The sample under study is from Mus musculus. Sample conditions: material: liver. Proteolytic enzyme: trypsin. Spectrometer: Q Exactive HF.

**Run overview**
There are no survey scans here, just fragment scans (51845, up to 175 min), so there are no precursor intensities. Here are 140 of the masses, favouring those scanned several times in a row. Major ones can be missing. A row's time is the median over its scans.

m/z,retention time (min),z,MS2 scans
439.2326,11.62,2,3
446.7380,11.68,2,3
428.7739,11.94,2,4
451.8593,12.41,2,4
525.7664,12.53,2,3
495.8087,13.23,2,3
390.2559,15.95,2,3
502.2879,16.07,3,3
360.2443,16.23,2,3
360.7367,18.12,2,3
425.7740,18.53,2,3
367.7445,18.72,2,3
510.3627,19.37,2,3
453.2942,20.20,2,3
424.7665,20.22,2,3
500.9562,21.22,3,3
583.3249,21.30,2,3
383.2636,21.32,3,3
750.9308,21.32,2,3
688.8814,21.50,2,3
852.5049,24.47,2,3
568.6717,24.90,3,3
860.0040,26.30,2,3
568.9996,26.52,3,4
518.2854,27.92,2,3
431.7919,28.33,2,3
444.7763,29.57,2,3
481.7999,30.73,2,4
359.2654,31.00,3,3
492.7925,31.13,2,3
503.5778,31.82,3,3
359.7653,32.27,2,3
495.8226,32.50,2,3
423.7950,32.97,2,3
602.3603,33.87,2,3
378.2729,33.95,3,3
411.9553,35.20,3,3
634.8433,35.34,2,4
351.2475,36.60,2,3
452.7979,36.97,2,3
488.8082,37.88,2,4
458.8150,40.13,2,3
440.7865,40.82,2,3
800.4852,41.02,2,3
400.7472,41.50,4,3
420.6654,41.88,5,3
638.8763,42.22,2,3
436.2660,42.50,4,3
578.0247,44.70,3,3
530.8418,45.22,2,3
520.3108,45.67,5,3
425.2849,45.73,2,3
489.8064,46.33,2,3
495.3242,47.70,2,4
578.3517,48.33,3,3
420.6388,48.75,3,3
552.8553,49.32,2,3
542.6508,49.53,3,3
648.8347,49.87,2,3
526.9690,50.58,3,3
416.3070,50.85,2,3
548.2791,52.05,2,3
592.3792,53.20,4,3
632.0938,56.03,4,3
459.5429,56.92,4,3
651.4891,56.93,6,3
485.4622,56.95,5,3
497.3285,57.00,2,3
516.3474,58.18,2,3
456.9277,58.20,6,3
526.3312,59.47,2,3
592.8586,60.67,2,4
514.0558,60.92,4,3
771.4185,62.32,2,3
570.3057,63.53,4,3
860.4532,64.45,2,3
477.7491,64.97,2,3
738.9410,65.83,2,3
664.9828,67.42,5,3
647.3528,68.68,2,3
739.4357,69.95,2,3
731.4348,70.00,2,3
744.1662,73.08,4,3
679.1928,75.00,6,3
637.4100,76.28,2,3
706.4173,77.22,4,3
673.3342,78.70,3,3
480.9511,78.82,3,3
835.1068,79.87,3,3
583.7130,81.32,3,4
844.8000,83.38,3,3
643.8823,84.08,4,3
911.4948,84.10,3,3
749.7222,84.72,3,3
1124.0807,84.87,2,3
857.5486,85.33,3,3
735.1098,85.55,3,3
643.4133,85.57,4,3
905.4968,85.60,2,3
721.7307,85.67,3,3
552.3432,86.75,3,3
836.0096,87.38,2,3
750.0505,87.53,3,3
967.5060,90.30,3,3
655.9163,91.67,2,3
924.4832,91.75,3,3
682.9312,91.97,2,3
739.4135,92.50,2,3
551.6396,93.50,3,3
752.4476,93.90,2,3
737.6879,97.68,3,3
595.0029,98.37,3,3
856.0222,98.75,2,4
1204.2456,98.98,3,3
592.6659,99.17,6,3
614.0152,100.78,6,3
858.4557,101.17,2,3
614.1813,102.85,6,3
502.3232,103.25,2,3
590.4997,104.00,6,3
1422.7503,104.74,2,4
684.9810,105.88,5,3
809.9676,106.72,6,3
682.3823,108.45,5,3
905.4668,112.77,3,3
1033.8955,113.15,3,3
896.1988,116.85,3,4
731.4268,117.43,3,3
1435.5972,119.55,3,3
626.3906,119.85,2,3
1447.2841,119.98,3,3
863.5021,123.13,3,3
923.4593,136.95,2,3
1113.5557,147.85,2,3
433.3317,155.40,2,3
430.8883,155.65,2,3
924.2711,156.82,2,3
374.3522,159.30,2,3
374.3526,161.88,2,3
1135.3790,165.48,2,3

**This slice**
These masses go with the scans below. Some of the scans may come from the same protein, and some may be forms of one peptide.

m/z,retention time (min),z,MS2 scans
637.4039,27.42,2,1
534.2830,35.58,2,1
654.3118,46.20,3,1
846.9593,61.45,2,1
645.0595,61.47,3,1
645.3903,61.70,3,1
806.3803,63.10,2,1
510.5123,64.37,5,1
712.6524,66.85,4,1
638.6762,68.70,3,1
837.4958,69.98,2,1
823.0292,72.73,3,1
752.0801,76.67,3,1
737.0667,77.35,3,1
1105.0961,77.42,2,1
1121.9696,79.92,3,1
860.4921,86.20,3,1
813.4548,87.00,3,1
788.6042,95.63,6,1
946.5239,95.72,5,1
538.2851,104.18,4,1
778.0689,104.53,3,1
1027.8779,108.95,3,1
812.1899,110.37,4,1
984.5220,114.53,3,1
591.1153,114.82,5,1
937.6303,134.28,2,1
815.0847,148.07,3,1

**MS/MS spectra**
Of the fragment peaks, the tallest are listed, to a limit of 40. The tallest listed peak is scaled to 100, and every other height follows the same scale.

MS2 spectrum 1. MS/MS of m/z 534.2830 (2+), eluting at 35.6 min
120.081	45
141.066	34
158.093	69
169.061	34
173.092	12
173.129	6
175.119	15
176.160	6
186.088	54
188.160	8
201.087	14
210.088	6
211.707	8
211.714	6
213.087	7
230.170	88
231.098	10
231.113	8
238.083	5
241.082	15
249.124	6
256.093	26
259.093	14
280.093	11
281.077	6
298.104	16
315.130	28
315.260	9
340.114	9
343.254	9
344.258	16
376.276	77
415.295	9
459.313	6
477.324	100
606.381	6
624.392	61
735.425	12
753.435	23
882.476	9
Annotated peaks: 376.276 -> y1 +K(tmt), 477.324 -> y2 +T, 624.392 -> y3 +F, 753.435 -> y4 +E, 882.476 -> y5 +E, 186.088 -> b2 +NA, 315.130 -> b3 +E, 459.313 -> y2-H2O, 606.381 -> y3-H2O, 735.425 -> y4-H2O, 169.061 -> b2-NH3, 298.104 -> b3-NH3, 158.093 -> a2, 173.092 -> int AE-CO, 201.087 -> int AE, 231.098 -> int EE-CO, 231.113 -> int FT-H2O, 241.082 -> int EE-H2O, 249.124 -> int FT, 259.093 -> int EE, 120.081 -> imm F, 230.170 -> cleaved tag
Peptide call: NAEEFTK(tmt), 99%

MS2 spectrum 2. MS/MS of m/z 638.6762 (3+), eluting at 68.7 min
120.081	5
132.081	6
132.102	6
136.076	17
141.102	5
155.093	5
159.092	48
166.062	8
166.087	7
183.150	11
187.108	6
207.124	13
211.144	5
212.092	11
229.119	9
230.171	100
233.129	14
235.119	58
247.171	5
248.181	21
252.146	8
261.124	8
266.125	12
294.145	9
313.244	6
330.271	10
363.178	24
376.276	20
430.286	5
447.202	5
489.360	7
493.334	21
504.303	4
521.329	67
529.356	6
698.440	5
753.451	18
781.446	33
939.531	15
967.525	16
Annotated peaks: 132.102 -> y1 +L, 521.329 -> b2 +K(tmt)Y, 781.446 -> b4 +PY, 967.525 -> b5 +W, 229.119 -> y2-NH3, 504.303 -> b2-NH3, 330.271 -> a1, 493.334 -> a2, 753.451 -> a4, 939.531 -> a5, 363.178 -> int PHQ, 447.202 -> int PYW, 136.076 -> imm Y, 159.092 -> imm W, 230.171 -> cleaved tag
Peptide call: K(tmt)YPYWPHQPIENL, 70%; anything else, 30%

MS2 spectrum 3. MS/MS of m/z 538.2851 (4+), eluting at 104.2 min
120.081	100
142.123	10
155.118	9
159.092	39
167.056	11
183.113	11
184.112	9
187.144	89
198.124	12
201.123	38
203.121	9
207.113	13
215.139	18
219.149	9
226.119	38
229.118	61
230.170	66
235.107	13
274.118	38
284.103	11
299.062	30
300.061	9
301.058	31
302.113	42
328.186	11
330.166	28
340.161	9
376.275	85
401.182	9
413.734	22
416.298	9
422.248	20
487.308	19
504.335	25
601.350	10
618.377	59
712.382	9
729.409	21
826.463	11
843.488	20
Annotated peaks: 376.275 -> y1 +K(tmt), 504.335 -> y2 +Q, 618.377 -> y3 +N, 843.488 -> y5 +PQ, 422.248 -> y5++, 215.139 -> b2 +TI, 330.166 -> b3 +D, 487.308 -> y2-NH3, 601.350 -> y3-NH3, 729.409 -> y4-NH3, 826.463 -> y5-NH3, 413.734 -> y5-NH3++, 187.144 -> a2, 198.124 -> int PQ-CO, 201.123 -> int ID-CO, 207.113 -> int SF-CO, 226.119 -> int PQ, 229.118 -> int ID, 235.107 -> int SF, 274.118 -> int DW-CO, 302.113 -> int DW, 328.186 -> int VEV, 340.161 -> int PQN, 401.182 -> int DWV, 120.081 -> imm F, 159.092 -> imm W, 230.170 -> cleaved tag
Peptide call: TIDWVSFVEVMPQNQK(tmt), 90%

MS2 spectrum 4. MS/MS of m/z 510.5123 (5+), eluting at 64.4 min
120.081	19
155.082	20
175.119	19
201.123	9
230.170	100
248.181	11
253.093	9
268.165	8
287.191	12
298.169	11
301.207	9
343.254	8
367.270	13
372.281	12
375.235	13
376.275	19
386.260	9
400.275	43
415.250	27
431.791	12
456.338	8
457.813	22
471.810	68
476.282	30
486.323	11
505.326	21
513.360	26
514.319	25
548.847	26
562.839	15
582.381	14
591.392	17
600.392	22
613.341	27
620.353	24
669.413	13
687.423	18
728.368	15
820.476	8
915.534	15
Annotated peaks: 376.275 -> y1 +K(tmt), 367.270 -> y2++ +K(tmt), 431.791 -> y3++ +E, 505.326 -> y4++ +F, 562.839 -> y5++ +D, 620.353 -> y6++ +D, 301.207 -> b1 +(tmt)-A, 415.250 -> b2 +N, 514.319 -> b3 +V, 471.810 -> b5++ +AK(tmt), 548.847 -> b7++ +PG, 486.323 -> a3, 268.165 -> int PGL, 120.081 -> imm F, 230.170 -> cleaved tag
Peptide call: (tmt)-ANVAK(tmt)PGLVDDFEK(tmt)K(tmt) selected as M+1, 99%

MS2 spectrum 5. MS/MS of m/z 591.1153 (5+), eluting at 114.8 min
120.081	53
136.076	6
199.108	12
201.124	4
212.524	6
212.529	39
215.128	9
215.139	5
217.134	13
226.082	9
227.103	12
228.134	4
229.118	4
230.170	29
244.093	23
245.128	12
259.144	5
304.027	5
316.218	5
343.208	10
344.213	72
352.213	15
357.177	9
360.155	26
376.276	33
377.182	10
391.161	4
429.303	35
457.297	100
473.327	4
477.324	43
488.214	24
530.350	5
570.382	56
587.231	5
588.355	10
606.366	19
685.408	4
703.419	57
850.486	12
Annotated peaks: 376.276 -> y1 +K(tmt), 477.324 -> y2 +T, 606.366 -> y3 +E, 703.419 -> y4 +P, 352.213 -> y4++, 850.486 -> y5 +F, 344.213 -> b1 +(tmt)-N, 457.297 -> b2 +I, 570.382 -> b3 +I, 588.355 -> y3-H2O, 685.408 -> y4-H2O, 343.208 -> y4-H2O++, 316.218 -> a1, 429.303 -> a2, 199.108 -> int PE-CO, 201.124 -> int ID-CO, 215.139 -> int TI, 217.134 -> int PF-CO, 227.103 -> int PE, 228.134 -> int LN, 229.118 -> int ID, 244.093 -> int DQ, 245.128 -> int PF, 357.177 -> int LNE, 360.155 -> int PFD, 391.161 -> int FDQ, 488.214 -> int PFDQ, 120.081 -> imm F, 230.170 -> cleaved tag
Peptide call: (tmt)-NIIPFDQMTIDDLNEIFPETK(tmt), 90%

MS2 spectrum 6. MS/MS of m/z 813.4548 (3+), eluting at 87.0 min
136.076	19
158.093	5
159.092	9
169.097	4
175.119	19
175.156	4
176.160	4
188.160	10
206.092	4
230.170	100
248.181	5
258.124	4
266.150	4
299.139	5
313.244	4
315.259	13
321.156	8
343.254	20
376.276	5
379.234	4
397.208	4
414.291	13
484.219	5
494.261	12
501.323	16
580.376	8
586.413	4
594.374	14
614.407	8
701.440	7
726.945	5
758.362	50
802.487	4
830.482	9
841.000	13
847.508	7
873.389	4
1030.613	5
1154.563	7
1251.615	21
Annotated peaks: 175.119 -> y1 +R, 758.362 -> y5, 873.389 -> y6 +D, 1154.563 -> y9 +PAI, 1251.615 -> y10 +P, 343.254 -> b1 +(tmt)-L, 414.291 -> b2 +A, 501.323 -> b3 +S, 614.407 -> b4 +L, 701.440 -> b5 +S, 830.482 -> b6 +E, 594.374 -> b7++ +K(tmt), 726.945 -> b10++ +PPA, 841.000 -> b12++ +ID, 158.093 -> y1-NH3, 321.156 -> y2-NH3, 484.219 -> y3-NH3, 315.259 -> a1, 586.413 -> a4, 802.487 -> a6, 169.097 -> int PA, 258.124 -> int WA, 266.150 -> int PPA, 379.234 -> int PPAI, 397.208 -> int PAID, 494.261 -> int PPAID, 136.076 -> imm Y, 159.092 -> imm W, 230.170 -> cleaved tag
Peptide call: (tmt)-LASLSEK(tmt)PPAIDWAYYR, 99%

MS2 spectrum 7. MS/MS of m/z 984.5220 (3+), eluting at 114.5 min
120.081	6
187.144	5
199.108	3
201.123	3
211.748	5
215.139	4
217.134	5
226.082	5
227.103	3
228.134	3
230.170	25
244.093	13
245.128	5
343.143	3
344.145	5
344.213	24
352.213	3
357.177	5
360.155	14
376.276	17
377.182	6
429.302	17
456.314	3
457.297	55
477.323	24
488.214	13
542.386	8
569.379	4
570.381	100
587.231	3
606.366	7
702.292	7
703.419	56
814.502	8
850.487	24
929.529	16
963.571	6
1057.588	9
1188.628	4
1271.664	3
Same neutral mass as scan 5, in a different charge state and at about the same time. Recurring here: that scan's b2, b3, y1, y2, y3, y4, y4++ and y5.
Annotated peaks: 376.276 -> y1 +K(tmt), 477.323 -> y2 +T, 606.366 -> y3 +E, 703.419 -> y4 +P, 352.213 -> y4++, 850.487 -> y5 +F, 963.571 -> y6 +I, 344.213 -> b1 +(tmt)-N, 457.297 -> b2 +I, 570.381 -> b3 +I, 814.502 -> b5 +PF, 929.529 -> b6 +D, 1057.588 -> b7 +Q, 1188.628 -> b8 +M, 1271.664 -> b9-H2O, 429.302 -> a2, 542.386 -> a3, 187.144 -> int TI-CO, 199.108 -> int PE-CO, 215.139 -> int TI, 217.134 -> int PF-CO, 227.103 -> int PE, 228.134 -> int LN, 244.093 -> int DQ, 245.128 -> int PF, 344.145 -> int IDD, 357.177 -> int LNE, 360.155 -> int PFD, 488.214 -> int PFDQ, 120.081 -> imm F, 230.170 -> cleaved tag
Peptide call: (tmt)-NIIPFDQMTIDDLNEIFPETK(tmt), 99%

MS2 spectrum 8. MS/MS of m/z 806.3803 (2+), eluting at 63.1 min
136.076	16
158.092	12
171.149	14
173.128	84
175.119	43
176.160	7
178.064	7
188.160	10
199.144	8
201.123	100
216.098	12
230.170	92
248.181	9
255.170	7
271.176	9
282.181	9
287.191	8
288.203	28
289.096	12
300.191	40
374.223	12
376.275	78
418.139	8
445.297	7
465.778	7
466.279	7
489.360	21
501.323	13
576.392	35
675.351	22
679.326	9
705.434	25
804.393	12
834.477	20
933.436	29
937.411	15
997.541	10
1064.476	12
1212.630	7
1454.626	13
Annotated peaks: 175.119 -> y1 +R, 288.203 -> y2 +L, 679.326 -> y5 +MME, 937.411 -> y7 +EE, 287.191 -> b1 +(tmt)-G, 374.223 -> b2 +S, 675.351 -> b5 +VSD, 804.393 -> b6 +E, 933.436 -> b7 +E, 1064.476 -> b8 +M, 158.092 -> y1-NH3, 271.176 -> y2-NH3, 445.297 -> a3, 230.170 -> cleaved tag
Peptide call: (tmt)-GSVSDEEMMELR, 99%

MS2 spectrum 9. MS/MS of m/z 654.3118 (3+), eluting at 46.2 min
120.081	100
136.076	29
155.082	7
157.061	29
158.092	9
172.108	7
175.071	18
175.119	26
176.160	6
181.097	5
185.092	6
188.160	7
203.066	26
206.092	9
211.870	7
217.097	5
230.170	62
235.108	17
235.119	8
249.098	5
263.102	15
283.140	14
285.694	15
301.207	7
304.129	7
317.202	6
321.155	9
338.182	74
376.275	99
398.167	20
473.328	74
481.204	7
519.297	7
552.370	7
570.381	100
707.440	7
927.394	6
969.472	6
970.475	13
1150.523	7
Annotated peaks: 376.275 -> y1 +K(tmt), 473.328 -> y2 +P, 570.381 -> y3 +P, 285.694 -> y3++, 707.440 -> y4 +H, 203.066 -> b2 +SD, 552.370 -> y3-H2O, 175.071 -> a2, 155.082 -> int PG, 235.108 -> int DF-CO, 235.119 -> int HP, 263.102 -> int DF, 283.140 -> int PGQ, 398.167 -> int DPGQ, 120.081 -> imm F, 136.076 -> imm Y, 230.170 -> cleaved tag
Peptide call: SDFDPGQDTYQHPPK(tmt), 80%; anything else, 20%

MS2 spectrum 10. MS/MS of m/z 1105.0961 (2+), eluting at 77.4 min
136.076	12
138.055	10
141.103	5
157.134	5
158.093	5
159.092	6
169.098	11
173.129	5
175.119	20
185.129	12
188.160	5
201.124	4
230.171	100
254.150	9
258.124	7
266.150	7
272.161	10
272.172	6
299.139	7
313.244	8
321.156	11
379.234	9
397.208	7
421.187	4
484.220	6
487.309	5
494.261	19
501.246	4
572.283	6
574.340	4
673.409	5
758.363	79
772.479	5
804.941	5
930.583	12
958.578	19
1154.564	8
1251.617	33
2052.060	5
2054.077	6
Compared with scan 6, the neutral mass is about 229.16 Da lighter. The peaks in common include that scan's y1, y5, y9 and y10. Shifted by that mass: scan 6's b2 to 185.129, b3 to 272.161.
Annotated peaks: 175.119 -> y1 +R, 501.246 -> y3 +YY, 572.283 -> y4 +A, 758.363 -> y5 +W, 1154.564 -> y9, 1251.617 -> y10 +P, 804.941 -> y11++ +K(tmt), 185.129 -> b2 +LA, 272.161 -> b3 +S, 958.578 -> b7, 158.093 -> y1-NH3, 321.156 -> y2-NH3, 484.220 -> y3-NH3, 254.150 -> b3-H2O, 157.134 -> a2, 930.583 -> a7, 141.103 -> int PA-CO, 169.098 -> int PA, 173.129 -> int SL-CO, 201.124 -> int SL, 258.124 -> int WA, 266.150 -> int PPA, 379.234 -> int PPAI, 397.208 -> int PAID, 421.187 -> int WAY, 487.309 -> int EK(tmt), 494.261 -> int PPAID, 574.340 -> int SEK(tmt), 136.076 -> imm Y, 159.092 -> imm W, 230.171 -> cleaved tag
Peptide call: LASLSEK(tmt)PPAIDWAYYR, 99%

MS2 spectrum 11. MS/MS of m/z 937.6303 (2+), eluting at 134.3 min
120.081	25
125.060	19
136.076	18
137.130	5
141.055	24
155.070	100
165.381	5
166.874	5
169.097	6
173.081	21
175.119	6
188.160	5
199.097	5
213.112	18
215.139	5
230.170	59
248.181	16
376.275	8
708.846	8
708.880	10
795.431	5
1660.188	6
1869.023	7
Annotated peaks: -
Peptide call: none found

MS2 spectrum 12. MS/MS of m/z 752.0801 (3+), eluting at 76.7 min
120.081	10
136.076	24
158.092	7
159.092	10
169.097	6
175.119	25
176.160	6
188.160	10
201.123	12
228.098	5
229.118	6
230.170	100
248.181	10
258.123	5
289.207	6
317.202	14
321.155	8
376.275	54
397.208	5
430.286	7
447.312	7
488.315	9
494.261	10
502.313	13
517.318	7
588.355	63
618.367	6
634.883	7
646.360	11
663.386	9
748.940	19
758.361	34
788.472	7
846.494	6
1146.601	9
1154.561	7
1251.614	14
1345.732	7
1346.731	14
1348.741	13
Compared with scan 10, the neutral mass is about 45.04 Da heavier. Recurring here: scan 10's y1, y5, y9 and y10. Shifted by that mass: scan 10's b3 to 317.202 (b1 here).
Annotated peaks: 175.119 -> y1 +R, 758.361 -> y5, 1154.561 -> y9, 1251.614 -> y10 +P, 317.202 -> b1 +(tmt)-S, 430.286 -> b2 +L, 517.318 -> b3 +S, 646.360 -> b4 +E, 502.313 -> b5++ +K(tmt), 634.883 -> b8++ +PPA, 748.940 -> b10++ +ID, 158.092 -> y1-NH3, 321.155 -> y2-NH3, 289.207 -> a1, 618.367 -> a4, 397.208 -> int PAID, 494.261 -> int PPAID, 136.076 -> imm Y, 159.092 -> imm W, 230.170 -> cleaved tag
Peptide call: (tmt)-SLSEK(tmt)PPAIDWAYYR, 99%

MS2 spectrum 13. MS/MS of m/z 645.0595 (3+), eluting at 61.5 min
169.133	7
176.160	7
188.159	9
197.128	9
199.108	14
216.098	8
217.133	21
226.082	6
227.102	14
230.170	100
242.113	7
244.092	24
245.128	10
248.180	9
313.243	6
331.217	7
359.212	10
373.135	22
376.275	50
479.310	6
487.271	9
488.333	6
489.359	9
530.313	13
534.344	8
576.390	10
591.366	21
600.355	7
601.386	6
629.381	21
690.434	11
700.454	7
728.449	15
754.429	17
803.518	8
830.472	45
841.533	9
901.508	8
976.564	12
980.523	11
Annotated peaks: 376.275 -> y1 +K(tmt), 976.564 -> y6, 359.212 -> b1 +(tmt)-E, 487.271 -> b3 +AG, 600.355 -> b4 +L, 479.310 -> b5++ +K(tmt), 331.217 -> a1, 230.170 -> cleaved tag
Peptide call: (tmt)-EAGLK(tmt)PFEQVK(tmt), 98%

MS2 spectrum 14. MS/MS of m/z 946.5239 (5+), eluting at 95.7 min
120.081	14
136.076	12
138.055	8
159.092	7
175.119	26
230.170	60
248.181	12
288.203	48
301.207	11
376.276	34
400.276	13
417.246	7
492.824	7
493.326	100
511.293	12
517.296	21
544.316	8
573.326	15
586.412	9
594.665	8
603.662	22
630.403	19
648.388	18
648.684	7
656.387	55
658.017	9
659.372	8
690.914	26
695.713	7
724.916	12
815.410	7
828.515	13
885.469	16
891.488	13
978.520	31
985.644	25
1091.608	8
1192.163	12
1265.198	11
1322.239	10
Annotated peaks: 175.119 -> y1 +R, 288.203 -> y2 +L, 417.246 -> y3 +E, 659.372 -> y5 +LE, 885.469 -> y7 +PE, 690.914 -> y11++, 1265.198 -> y19++, 301.207 -> b1 +(tmt)-A, 400.276 -> b2 +V, 985.644 -> b5 +LK(tmt)D, 493.326 -> b5++, 656.387 -> b8++ +PND, 724.916 -> b9++ +H, 517.296 -> b10+++ +T, 603.662 -> b12+++ +VC(cam), 658.017 -> b13+++ +Y, 695.713 -> b14+++ +L, 120.081 -> imm F, 136.076 -> imm Y, 230.170 -> cleaved tag
Peptide call: (tmt)-AVLK(tmt)DPNDHTVC(cam)YLLFANQSEK(tmt)DILLRPELEELR selected as M+2, 80%; (tmt)-AVLK(tmt)DPNDHTVC(cam)YLLFAN(deam)QSEK(tmt)DILLRPELEELR selected as M+1, 5%; anything else, 15%

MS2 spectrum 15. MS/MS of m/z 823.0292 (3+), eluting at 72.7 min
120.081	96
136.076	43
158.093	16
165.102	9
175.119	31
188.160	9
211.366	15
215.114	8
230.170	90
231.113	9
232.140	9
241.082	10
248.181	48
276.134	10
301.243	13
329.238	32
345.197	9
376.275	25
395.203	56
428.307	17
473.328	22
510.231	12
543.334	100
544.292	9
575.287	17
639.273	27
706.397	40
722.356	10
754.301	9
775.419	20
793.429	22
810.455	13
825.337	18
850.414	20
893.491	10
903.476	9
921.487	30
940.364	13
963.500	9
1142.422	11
Annotated peaks: 175.119 -> y1 +R, 232.140 -> y2 +G, 395.203 -> y3 +Y, 510.231 -> y4 +D, 639.273 -> y5 +E, 754.301 -> y6 +D, 825.337 -> y7 +A, 940.364 -> y8 +D, 1142.422 -> y10 +SD, 329.238 -> b1 +(tmt)-V, 428.307 -> b2 +V, 543.334 -> b3 +D, 706.397 -> b4 +Y, 793.429 -> b5 +S, 921.487 -> b6 +Q, 158.093 -> y1-NH3, 215.114 -> y2-NH3, 775.419 -> b5-H2O, 903.476 -> b6-H2O, 301.243 -> a1, 893.491 -> a6, 276.134 -> int QF, 120.081 -> imm F, 136.076 -> imm Y, 230.170 -> cleaved tag
Peptide call: (tmt)-VVDYSQFQESDDADEDYGR, 99%

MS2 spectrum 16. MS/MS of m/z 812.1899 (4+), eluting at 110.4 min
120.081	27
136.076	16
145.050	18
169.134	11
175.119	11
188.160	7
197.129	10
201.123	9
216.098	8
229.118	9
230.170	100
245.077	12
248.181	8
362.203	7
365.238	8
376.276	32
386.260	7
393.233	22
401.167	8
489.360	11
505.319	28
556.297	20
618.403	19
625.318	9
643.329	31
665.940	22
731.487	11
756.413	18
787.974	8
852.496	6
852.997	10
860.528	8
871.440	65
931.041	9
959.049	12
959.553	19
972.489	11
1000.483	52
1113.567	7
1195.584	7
Annotated peaks: 505.319 -> y2 +K(tmt)E, 618.403 -> y3 +L, 731.487 -> y4 +L, 860.528 -> y5 +E, 665.940 -> y7++ +LK(tmt), 787.974 -> y9++ +ED, 852.496 -> y10++ +E, 959.049 -> y13++ +GGV, 393.233 -> b1 +(tmt)-Y, 556.297 -> b2 +Y, 643.329 -> b3 +S, 756.413 -> b4 +L, 871.440 -> b5 +D, 1000.483 -> b6 +E, 1113.567 -> b7 +L, 625.318 -> b3-H2O, 365.238 -> a1, 972.489 -> a6, 201.123 -> int SL, 216.098 -> int SQ, 229.118 -> int LD, 245.077 -> int DE, 136.076 -> imm Y, 230.170 -> cleaved tag, 852.997 -> y10++ isotope, 959.553 -> y13++ isotope
Peptide call: (tmt)-YYSLDELSQGGVEEDLK(tmt)ELLK(tmt)E selected as M+1, 85%; (tmt)-YYSLDELSQ(deam)GGVEEDLK(tmt)ELLK(tmt)E, 10%

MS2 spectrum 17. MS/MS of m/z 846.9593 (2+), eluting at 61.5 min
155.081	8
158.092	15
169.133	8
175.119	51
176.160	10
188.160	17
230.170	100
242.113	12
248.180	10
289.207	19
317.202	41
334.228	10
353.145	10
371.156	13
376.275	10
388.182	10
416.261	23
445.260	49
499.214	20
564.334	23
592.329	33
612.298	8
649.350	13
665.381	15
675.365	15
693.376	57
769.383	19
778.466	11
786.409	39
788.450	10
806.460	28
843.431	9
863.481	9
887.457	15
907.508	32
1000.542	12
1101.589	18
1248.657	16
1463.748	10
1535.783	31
Annotated peaks: 175.119 -> y1 +R, 416.261 -> y3 +QI, 786.409 -> y7, 887.457 -> y8 +T, 1000.542 -> y9 +I, 1101.589 -> y10 +T, 1248.657 -> y11 +F, 317.202 -> b1 +(tmt)-S, 445.260 -> b2 +Q, 592.329 -> b3 +F, 693.376 -> b4 +T, 806.460 -> b5 +I, 907.508 -> b6 +T, 158.092 -> y1-NH3, 769.383 -> y7-NH3, 675.365 -> b4-H2O, 788.450 -> b5-H2O, 289.207 -> a1, 564.334 -> a3, 665.381 -> a4, 778.466 -> a5, 155.081 -> int PG, 242.113 -> int PGS, 371.156 -> int PGSE, 499.214 -> int PGSEQ, 612.298 -> int PGSEQI, 230.170 -> cleaved tag
Peptide call: (tmt)-SQFTITPGSEQIR, 99%

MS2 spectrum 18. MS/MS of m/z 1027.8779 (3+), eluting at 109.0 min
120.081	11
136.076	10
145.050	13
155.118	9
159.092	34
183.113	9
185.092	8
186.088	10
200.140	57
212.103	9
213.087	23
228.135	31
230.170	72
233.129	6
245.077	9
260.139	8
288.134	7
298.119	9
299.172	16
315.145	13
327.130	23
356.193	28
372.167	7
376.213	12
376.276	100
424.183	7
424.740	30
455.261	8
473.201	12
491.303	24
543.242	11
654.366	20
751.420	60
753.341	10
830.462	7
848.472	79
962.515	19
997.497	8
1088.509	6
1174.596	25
Annotated peaks: 376.276 -> y1 +K(tmt), 491.303 -> y2 +D, 654.366 -> y3 +Y, 751.420 -> y4 +P, 376.213 -> y4++, 848.472 -> y5 +P, 424.740 -> y5++, 962.515 -> y6 +N, 1174.596 -> y8 +PD, 228.135 -> b2 +NI, 356.193 -> b3 +Q, 455.261 -> b4 +V, 997.497 -> b9, 830.462 -> y5-H2O, 753.341 -> b7-NH3, 200.140 -> a2, 185.092 -> int PD-CO, 186.088 -> int AN, 212.103 -> int NP, 213.087 -> int PD, 245.077 -> int DE, 260.139 -> int TW-CO, 288.134 -> int TW, 299.172 -> int ANL, 315.145 -> int WQ, 327.130 -> int PDN, 372.167 -> int WQG, 424.183 -> int PDNP, 473.201 -> int PPYD, 136.076 -> imm Y, 159.092 -> imm W, 230.170 -> cleaved tag
Peptide call: NIQVDEANLLTWQGLIVPDNPPYDK(tmt), 90%

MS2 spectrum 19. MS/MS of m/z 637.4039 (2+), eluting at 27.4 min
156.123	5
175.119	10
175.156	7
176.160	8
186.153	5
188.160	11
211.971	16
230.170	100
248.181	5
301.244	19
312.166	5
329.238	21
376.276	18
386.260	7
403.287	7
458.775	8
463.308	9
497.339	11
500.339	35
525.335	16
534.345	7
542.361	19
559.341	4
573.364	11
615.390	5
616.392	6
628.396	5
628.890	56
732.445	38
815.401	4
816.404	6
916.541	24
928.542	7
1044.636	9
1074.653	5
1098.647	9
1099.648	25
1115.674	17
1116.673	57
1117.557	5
Annotated peaks: 376.276 -> y1 +K(tmt), 463.308 -> y2 +S, 534.345 -> y3 +A, 732.445 -> y5 +PT, 329.238 -> b1 +(tmt)-V, 386.260 -> b2 +G, 542.361 -> b3 +R, 928.542 -> y7-NH3, 525.335 -> b3-NH3, 301.244 -> a1, 628.396 -> parent-H2O++, 628.890 -> parent-NH3++, 230.170 -> cleaved tag
Peptide call: (tmt)-VGRPTASK(tmt), 99%

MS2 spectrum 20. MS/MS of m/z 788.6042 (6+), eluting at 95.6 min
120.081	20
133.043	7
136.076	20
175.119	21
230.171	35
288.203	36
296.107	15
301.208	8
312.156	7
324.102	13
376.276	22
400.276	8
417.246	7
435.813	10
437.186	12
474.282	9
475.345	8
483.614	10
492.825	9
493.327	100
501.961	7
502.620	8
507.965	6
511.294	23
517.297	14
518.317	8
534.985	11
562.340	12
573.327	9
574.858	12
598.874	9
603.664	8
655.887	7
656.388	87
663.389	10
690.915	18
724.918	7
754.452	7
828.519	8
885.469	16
Annotated peaks: 175.119 -> y1 +R, 288.203 -> y2 +L, 417.246 -> y3 +E, 885.469 -> y7, 690.915 -> y11++, 301.208 -> b1 +(tmt)-A, 400.276 -> b2 +V, 435.813 -> b4++ +LK(tmt), 493.327 -> b5++ +D, 598.874 -> b7++ +PN, 656.388 -> b8++ +D, 724.918 -> b9++ +H, 483.614 -> b9+++, 517.297 -> b10+++ +T, 603.664 -> b12+++ +VC(cam), 296.107 -> int C(cam)Y-CO, 324.102 -> int C(cam)Y, 437.186 -> int C(cam)YL, 120.081 -> imm F, 133.043 -> imm C(cam), 136.076 -> imm Y, 230.171 -> cleaved tag
Peptide call: (tmt)-AVLK(tmt)DPNDHTVC(cam)YLLFANQSEK(tmt)DILLRPELEELR, 90%

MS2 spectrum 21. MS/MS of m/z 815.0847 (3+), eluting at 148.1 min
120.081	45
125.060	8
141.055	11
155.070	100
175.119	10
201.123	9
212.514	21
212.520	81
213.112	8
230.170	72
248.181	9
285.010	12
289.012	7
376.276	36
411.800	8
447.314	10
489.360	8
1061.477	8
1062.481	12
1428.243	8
Annotated peaks: -
Peptide call: none found

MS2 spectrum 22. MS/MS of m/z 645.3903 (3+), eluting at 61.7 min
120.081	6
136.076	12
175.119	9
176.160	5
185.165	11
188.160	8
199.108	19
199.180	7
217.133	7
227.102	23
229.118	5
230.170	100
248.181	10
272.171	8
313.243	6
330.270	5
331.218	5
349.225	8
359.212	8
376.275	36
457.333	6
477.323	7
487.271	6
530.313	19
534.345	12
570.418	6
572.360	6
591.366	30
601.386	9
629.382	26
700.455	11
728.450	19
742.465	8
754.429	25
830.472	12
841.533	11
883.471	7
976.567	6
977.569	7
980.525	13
Annotated peaks: 376.275 -> y1 +K(tmt), 976.567 -> y6, 359.212 -> b1 +(tmt)-E, 487.271 -> b3 +AG, 457.333 -> y2-H2O, 331.218 -> a1, 120.081 -> imm F, 230.170 -> cleaved tag, 977.569 -> y6 isotope
Peptide call: (tmt)-EAGLK(tmt)PFEQVK(tmt) selected as M+1, 30%; (tmt)-EAGLK(tmt)PFEQ(deam)VK(tmt), 5%; anything else, 65%

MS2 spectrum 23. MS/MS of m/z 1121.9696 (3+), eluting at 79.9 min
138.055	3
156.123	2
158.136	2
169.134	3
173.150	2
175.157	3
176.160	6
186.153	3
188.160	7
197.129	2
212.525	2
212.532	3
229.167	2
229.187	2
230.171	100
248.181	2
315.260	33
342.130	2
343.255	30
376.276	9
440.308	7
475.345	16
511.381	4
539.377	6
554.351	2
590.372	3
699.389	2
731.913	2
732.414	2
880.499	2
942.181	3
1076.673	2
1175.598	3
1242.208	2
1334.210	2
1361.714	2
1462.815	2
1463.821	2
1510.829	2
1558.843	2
Annotated peaks: 376.276 -> y1 +K(tmt), 475.345 -> y2 +V, 590.372 -> y3 +D, 1076.673 -> y5 +K(tmt)E, 1462.815 -> y8 +QEE, 731.913 -> y8++, 343.255 -> b1 +(tmt)-I, 440.308 -> b2 +P, 539.377 -> b3 +V, 880.499 -> b6 +PED, 315.260 -> a1, 511.381 -> a3, 169.134 -> int PV-CO, 197.129 -> int PV, 342.130 -> int PED, 699.389 -> int PEDK(tmt), 230.171 -> cleaved tag, 732.414 -> y8++ isotope, 1463.821 -> y8 isotope
Peptide call: (tmt)-IPVPEDK(tmt)YTALVDQEEK(tmt)EDVK(tmt) selected as M+2, 90%

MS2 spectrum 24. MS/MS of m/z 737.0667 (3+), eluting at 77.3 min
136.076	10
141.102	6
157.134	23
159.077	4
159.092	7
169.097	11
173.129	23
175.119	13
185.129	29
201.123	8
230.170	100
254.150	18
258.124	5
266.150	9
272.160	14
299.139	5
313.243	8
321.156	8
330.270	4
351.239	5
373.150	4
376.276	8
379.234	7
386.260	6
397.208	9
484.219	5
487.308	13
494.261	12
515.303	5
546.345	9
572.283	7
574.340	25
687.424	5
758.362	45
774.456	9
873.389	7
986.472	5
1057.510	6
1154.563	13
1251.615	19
The same neutral mass as scan 10, at another charge and at about the same time. The peaks in common include that scan's b2, b3, y1, y4, y5, y9 and y10.
Annotated peaks: 175.119 -> y1 +R, 572.283 -> y4 +AYY, 758.362 -> y5 +W, 873.389 -> y6 +D, 986.472 -> y7 +I, 1057.510 -> y8 +A, 1154.563 -> y9 +P, 1251.615 -> y10 +P, 185.129 -> b2 +LA, 272.160 -> b3 +S, 321.156 -> y2-NH3, 484.219 -> y3-NH3, 254.150 -> b3-H2O, 157.134 -> a2, 141.102 -> int PA-CO, 159.077 -> int AS, 169.097 -> int PA, 173.129 -> int SL-CO, 201.123 -> int SL, 258.124 -> int WA, 266.150 -> int PPA, 373.150 -> int DWA, 379.234 -> int PPAI, 397.208 -> int PAID, 487.308 -> int EK(tmt), 494.261 -> int PPAID, 574.340 -> int SEK(tmt), 687.424 -> int LSEK(tmt), 136.076 -> imm Y, 159.092 -> imm W, 230.170 -> cleaved tag
Peptide call: LASLSEK(tmt)PPAIDWAYYR, 99%

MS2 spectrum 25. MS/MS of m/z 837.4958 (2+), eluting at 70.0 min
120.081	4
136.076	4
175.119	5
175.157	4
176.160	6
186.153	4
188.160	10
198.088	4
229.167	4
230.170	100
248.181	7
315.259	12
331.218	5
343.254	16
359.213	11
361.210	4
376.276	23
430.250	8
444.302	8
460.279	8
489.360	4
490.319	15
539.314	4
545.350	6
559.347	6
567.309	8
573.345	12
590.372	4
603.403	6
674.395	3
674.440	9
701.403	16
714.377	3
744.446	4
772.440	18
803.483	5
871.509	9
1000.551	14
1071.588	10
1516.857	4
Annotated peaks: 376.276 -> y1 +K(tmt), 490.319 -> y2 +N, 603.403 -> y3 +I, 674.440 -> y4 +A, 803.483 -> y5 +E, 343.254 -> b1 +(tmt)-L, 444.302 -> b2 +T, 573.345 -> b3 +E, 701.403 -> b4 +Q, 772.440 -> b5 +A, 871.509 -> b6 +V, 1000.551 -> b7 +E, 1071.588 -> b8 +A, 315.259 -> a1, 545.350 -> a3, 744.446 -> a5, 230.170 -> cleaved tag
Peptide call: (tmt)-LTEQAVEAINK(tmt), 99%

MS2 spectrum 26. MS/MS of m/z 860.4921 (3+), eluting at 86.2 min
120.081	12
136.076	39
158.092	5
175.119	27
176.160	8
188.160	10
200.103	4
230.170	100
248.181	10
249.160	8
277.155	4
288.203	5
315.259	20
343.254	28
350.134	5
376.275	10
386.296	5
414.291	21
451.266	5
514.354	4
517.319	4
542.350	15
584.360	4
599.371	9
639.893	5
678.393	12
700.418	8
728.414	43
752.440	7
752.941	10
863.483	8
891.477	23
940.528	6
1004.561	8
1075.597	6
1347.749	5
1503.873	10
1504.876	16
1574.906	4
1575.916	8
Annotated peaks: 175.119 -> y1 +R, 288.203 -> y2 +L, 451.266 -> y3 +Y, 678.393 -> y5 +NI, 1503.873 -> y10, 752.440 -> y10++, 1574.906 -> y11 +A, 343.254 -> b1 +(tmt)-L, 414.291 -> b2 +A, 542.350 -> b3 +Q, 599.371 -> b4 +G, 728.414 -> b5 +E, 891.477 -> b6 +Y, 1004.561 -> b7 +I, 1075.597 -> b8 +A, 158.092 -> y1-NH3, 315.259 -> a1, 386.296 -> a2, 514.354 -> a3, 700.418 -> a5, 863.483 -> a6, 200.103 -> int AQ, 249.160 -> int YI-CO, 277.155 -> int YI, 350.134 -> int GEY, 584.360 -> int PEK(tmt), 940.528 -> int PEK(tmt)IEN, 136.076 -> imm Y, 230.170 -> cleaved tag, 752.941 -> y10++ isotope, 1504.876 -> y10 isotope, 1575.916 -> y11 isotope
Peptide call: (tmt)-LAQGEYIAPEK(tmt)IENIYLR selected as M+1, 90%

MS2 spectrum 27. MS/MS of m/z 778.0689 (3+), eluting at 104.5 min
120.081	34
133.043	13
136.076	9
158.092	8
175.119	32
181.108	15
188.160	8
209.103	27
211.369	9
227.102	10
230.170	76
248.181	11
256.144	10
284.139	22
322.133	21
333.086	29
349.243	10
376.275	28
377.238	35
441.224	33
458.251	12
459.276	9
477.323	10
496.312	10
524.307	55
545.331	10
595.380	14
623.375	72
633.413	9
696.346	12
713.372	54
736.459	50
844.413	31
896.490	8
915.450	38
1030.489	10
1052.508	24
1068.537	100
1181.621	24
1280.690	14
Annotated peaks: 175.119 -> y1 +R, 458.251 -> y3 +PW, 713.372 -> y6 +PGT, 844.413 -> y7 +M, 915.450 -> y8 +A, 1052.508 -> y9 +H, 377.238 -> b1 +(tmt)-F, 524.307 -> b2 +F, 623.375 -> b3 +V, 736.459 -> b4 +L, 896.490 -> b5 +C(cam), 1068.537 -> b7 +GD, 1181.621 -> b8 +L, 1280.690 -> b9 +V, 158.092 -> y1-NH3, 441.224 -> y3-NH3, 696.346 -> y6-NH3, 349.243 -> a1, 496.312 -> a2, 595.380 -> a3, 181.108 -> int HA-CO, 209.103 -> int HA, 256.144 -> int PW-CO, 284.139 -> int PW, 333.086 -> int C(cam)GD, 120.081 -> imm F, 133.043 -> imm C(cam), 230.170 -> cleaved tag
Peptide call: (tmt)-FFVLC(cam)GDLVHAMPGTPWR, 99%

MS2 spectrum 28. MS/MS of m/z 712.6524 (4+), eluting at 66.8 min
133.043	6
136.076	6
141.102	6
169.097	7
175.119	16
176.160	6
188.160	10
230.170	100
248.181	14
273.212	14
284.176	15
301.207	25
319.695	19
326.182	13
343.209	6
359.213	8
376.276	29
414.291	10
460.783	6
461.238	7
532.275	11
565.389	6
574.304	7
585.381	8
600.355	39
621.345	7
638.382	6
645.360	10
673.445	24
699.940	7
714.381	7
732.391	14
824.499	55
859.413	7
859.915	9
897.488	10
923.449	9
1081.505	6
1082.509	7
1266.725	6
Annotated peaks: -
Peptide call: unknown

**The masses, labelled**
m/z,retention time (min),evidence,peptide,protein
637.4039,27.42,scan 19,(tmt)-VGRPTASK(tmt),Nucks1
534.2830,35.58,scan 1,NAEEFTK(tmt),Ube2l3
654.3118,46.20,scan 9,SDFDPGQDTYQHPPK(tmt) (uncertain),"Aco2, if the peptide is right"
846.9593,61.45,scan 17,(tmt)-SQFTITPGSEQIR,Aco2
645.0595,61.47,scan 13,(tmt)-EAGLK(tmt)PFEQVK(tmt),Acsl1
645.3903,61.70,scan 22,(tmt)-EAGLK(tmt)PFEQVK(tmt) selected as M+1 (only a guess),"Acsl1, if the peptide is right"
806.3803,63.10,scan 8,(tmt)-GSVSDEEMMELR,Lcp1
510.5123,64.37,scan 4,(tmt)-ANVAK(tmt)PGLVDDFEK(tmt)K(tmt) selected as M+1,Atp5pd
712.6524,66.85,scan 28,unknown,-
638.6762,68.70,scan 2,K(tmt)YPYWPHQPIENL (uncertain),"Atp5pd, if the peptide is right"
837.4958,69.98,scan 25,(tmt)-LTEQAVEAINK(tmt),Cpped1
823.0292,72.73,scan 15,(tmt)-VVDYSQFQESDDADEDYGR,Nucks1
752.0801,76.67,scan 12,(tmt)-SLSEK(tmt)PPAIDWAYYR,Atp5pd
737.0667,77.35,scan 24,LASLSEK(tmt)PPAIDWAYYR,Atp5pd
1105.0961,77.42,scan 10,LASLSEK(tmt)PPAIDWAYYR,Atp5pd
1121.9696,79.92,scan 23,(tmt)-IPVPEDK(tmt)YTALVDQEEK(tmt)EDVK(tmt) selected as M+2,Atp5pd
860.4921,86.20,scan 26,(tmt)-LAQGEYIAPEK(tmt)IENIYLR selected as M+1,Acsl1
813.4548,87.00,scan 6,(tmt)-LASLSEK(tmt)PPAIDWAYYR,Atp5pd
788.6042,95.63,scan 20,(tmt)-AVLK(tmt)DPNDHTVC(cam)YLLFANQSEK(tmt)DILLRPELEELR,Cyb5r3
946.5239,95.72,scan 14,(tmt)-AVLK(tmt)DPNDHTVC(cam)YLLFANQSEK(tmt)DILLRPELEELR selected as M+2 (uncertain),Cyb5r3
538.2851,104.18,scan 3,TIDWVSFVEVMPQNQK(tmt),Atp5pd
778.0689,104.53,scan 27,(tmt)-FFVLC(cam)GDLVHAMPGTPWR,Cpped1
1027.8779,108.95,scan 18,NIQVDEANLLTWQGLIVPDNPPYDK(tmt),Ube2l3
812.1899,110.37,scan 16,(tmt)-YYSLDELSQGGVEEDLK(tmt)ELLK(tmt)E selected as M+1,Cpped1
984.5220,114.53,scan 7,(tmt)-NIIPFDQMTIDDLNEIFPETK(tmt),Atp5pd
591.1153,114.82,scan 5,(tmt)-NIIPFDQMTIDDLNEIFPETK(tmt),Atp5pd
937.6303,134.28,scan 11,unknown,-
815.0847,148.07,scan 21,unknown,-

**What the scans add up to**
- Scans 1 and 18: 2 peptides of Ubiquitin-conjugating enzyme E2 L3 (Ube2l3, P68037). These scans cover residues 24-48 and 139-145 of its 154 residues.
- Scans 3, 4, 5, 6, 7, 10, 12, 23 and 24: 6 peptides of ATP synthase peripheral stalk subunit d, mitochondrial (Atp5pd, Q9DCX2). These scans cover residues 10-25, 42-73, 79-99 and 124-144 of its 161 residues. Scan 2 may belong here too.
- Scans 13 and 26: 2 peptides of Long-chain-fatty-acid--CoA ligase 1 (Acsl1, P41216). These scans cover residues 563-580 and 645-655 of its 699 residues. Scan 22 may belong here too.
- Scans 15 and 19: 2 peptides of Nuclear ubiquitous casein and cyclin-dependent kinase substrate 1 (Nucks1, Q80XU3). These scans cover residues 10-28 and 189-196 of its 234 residues.
- Scans 16, 25 and 27: 3 peptides of Serine/threonine-protein phosphatase CPPED1 (Cpped1, Q8BFS6). These scans cover residues 67-77, 84-101 and 291-312 of its 312 residues.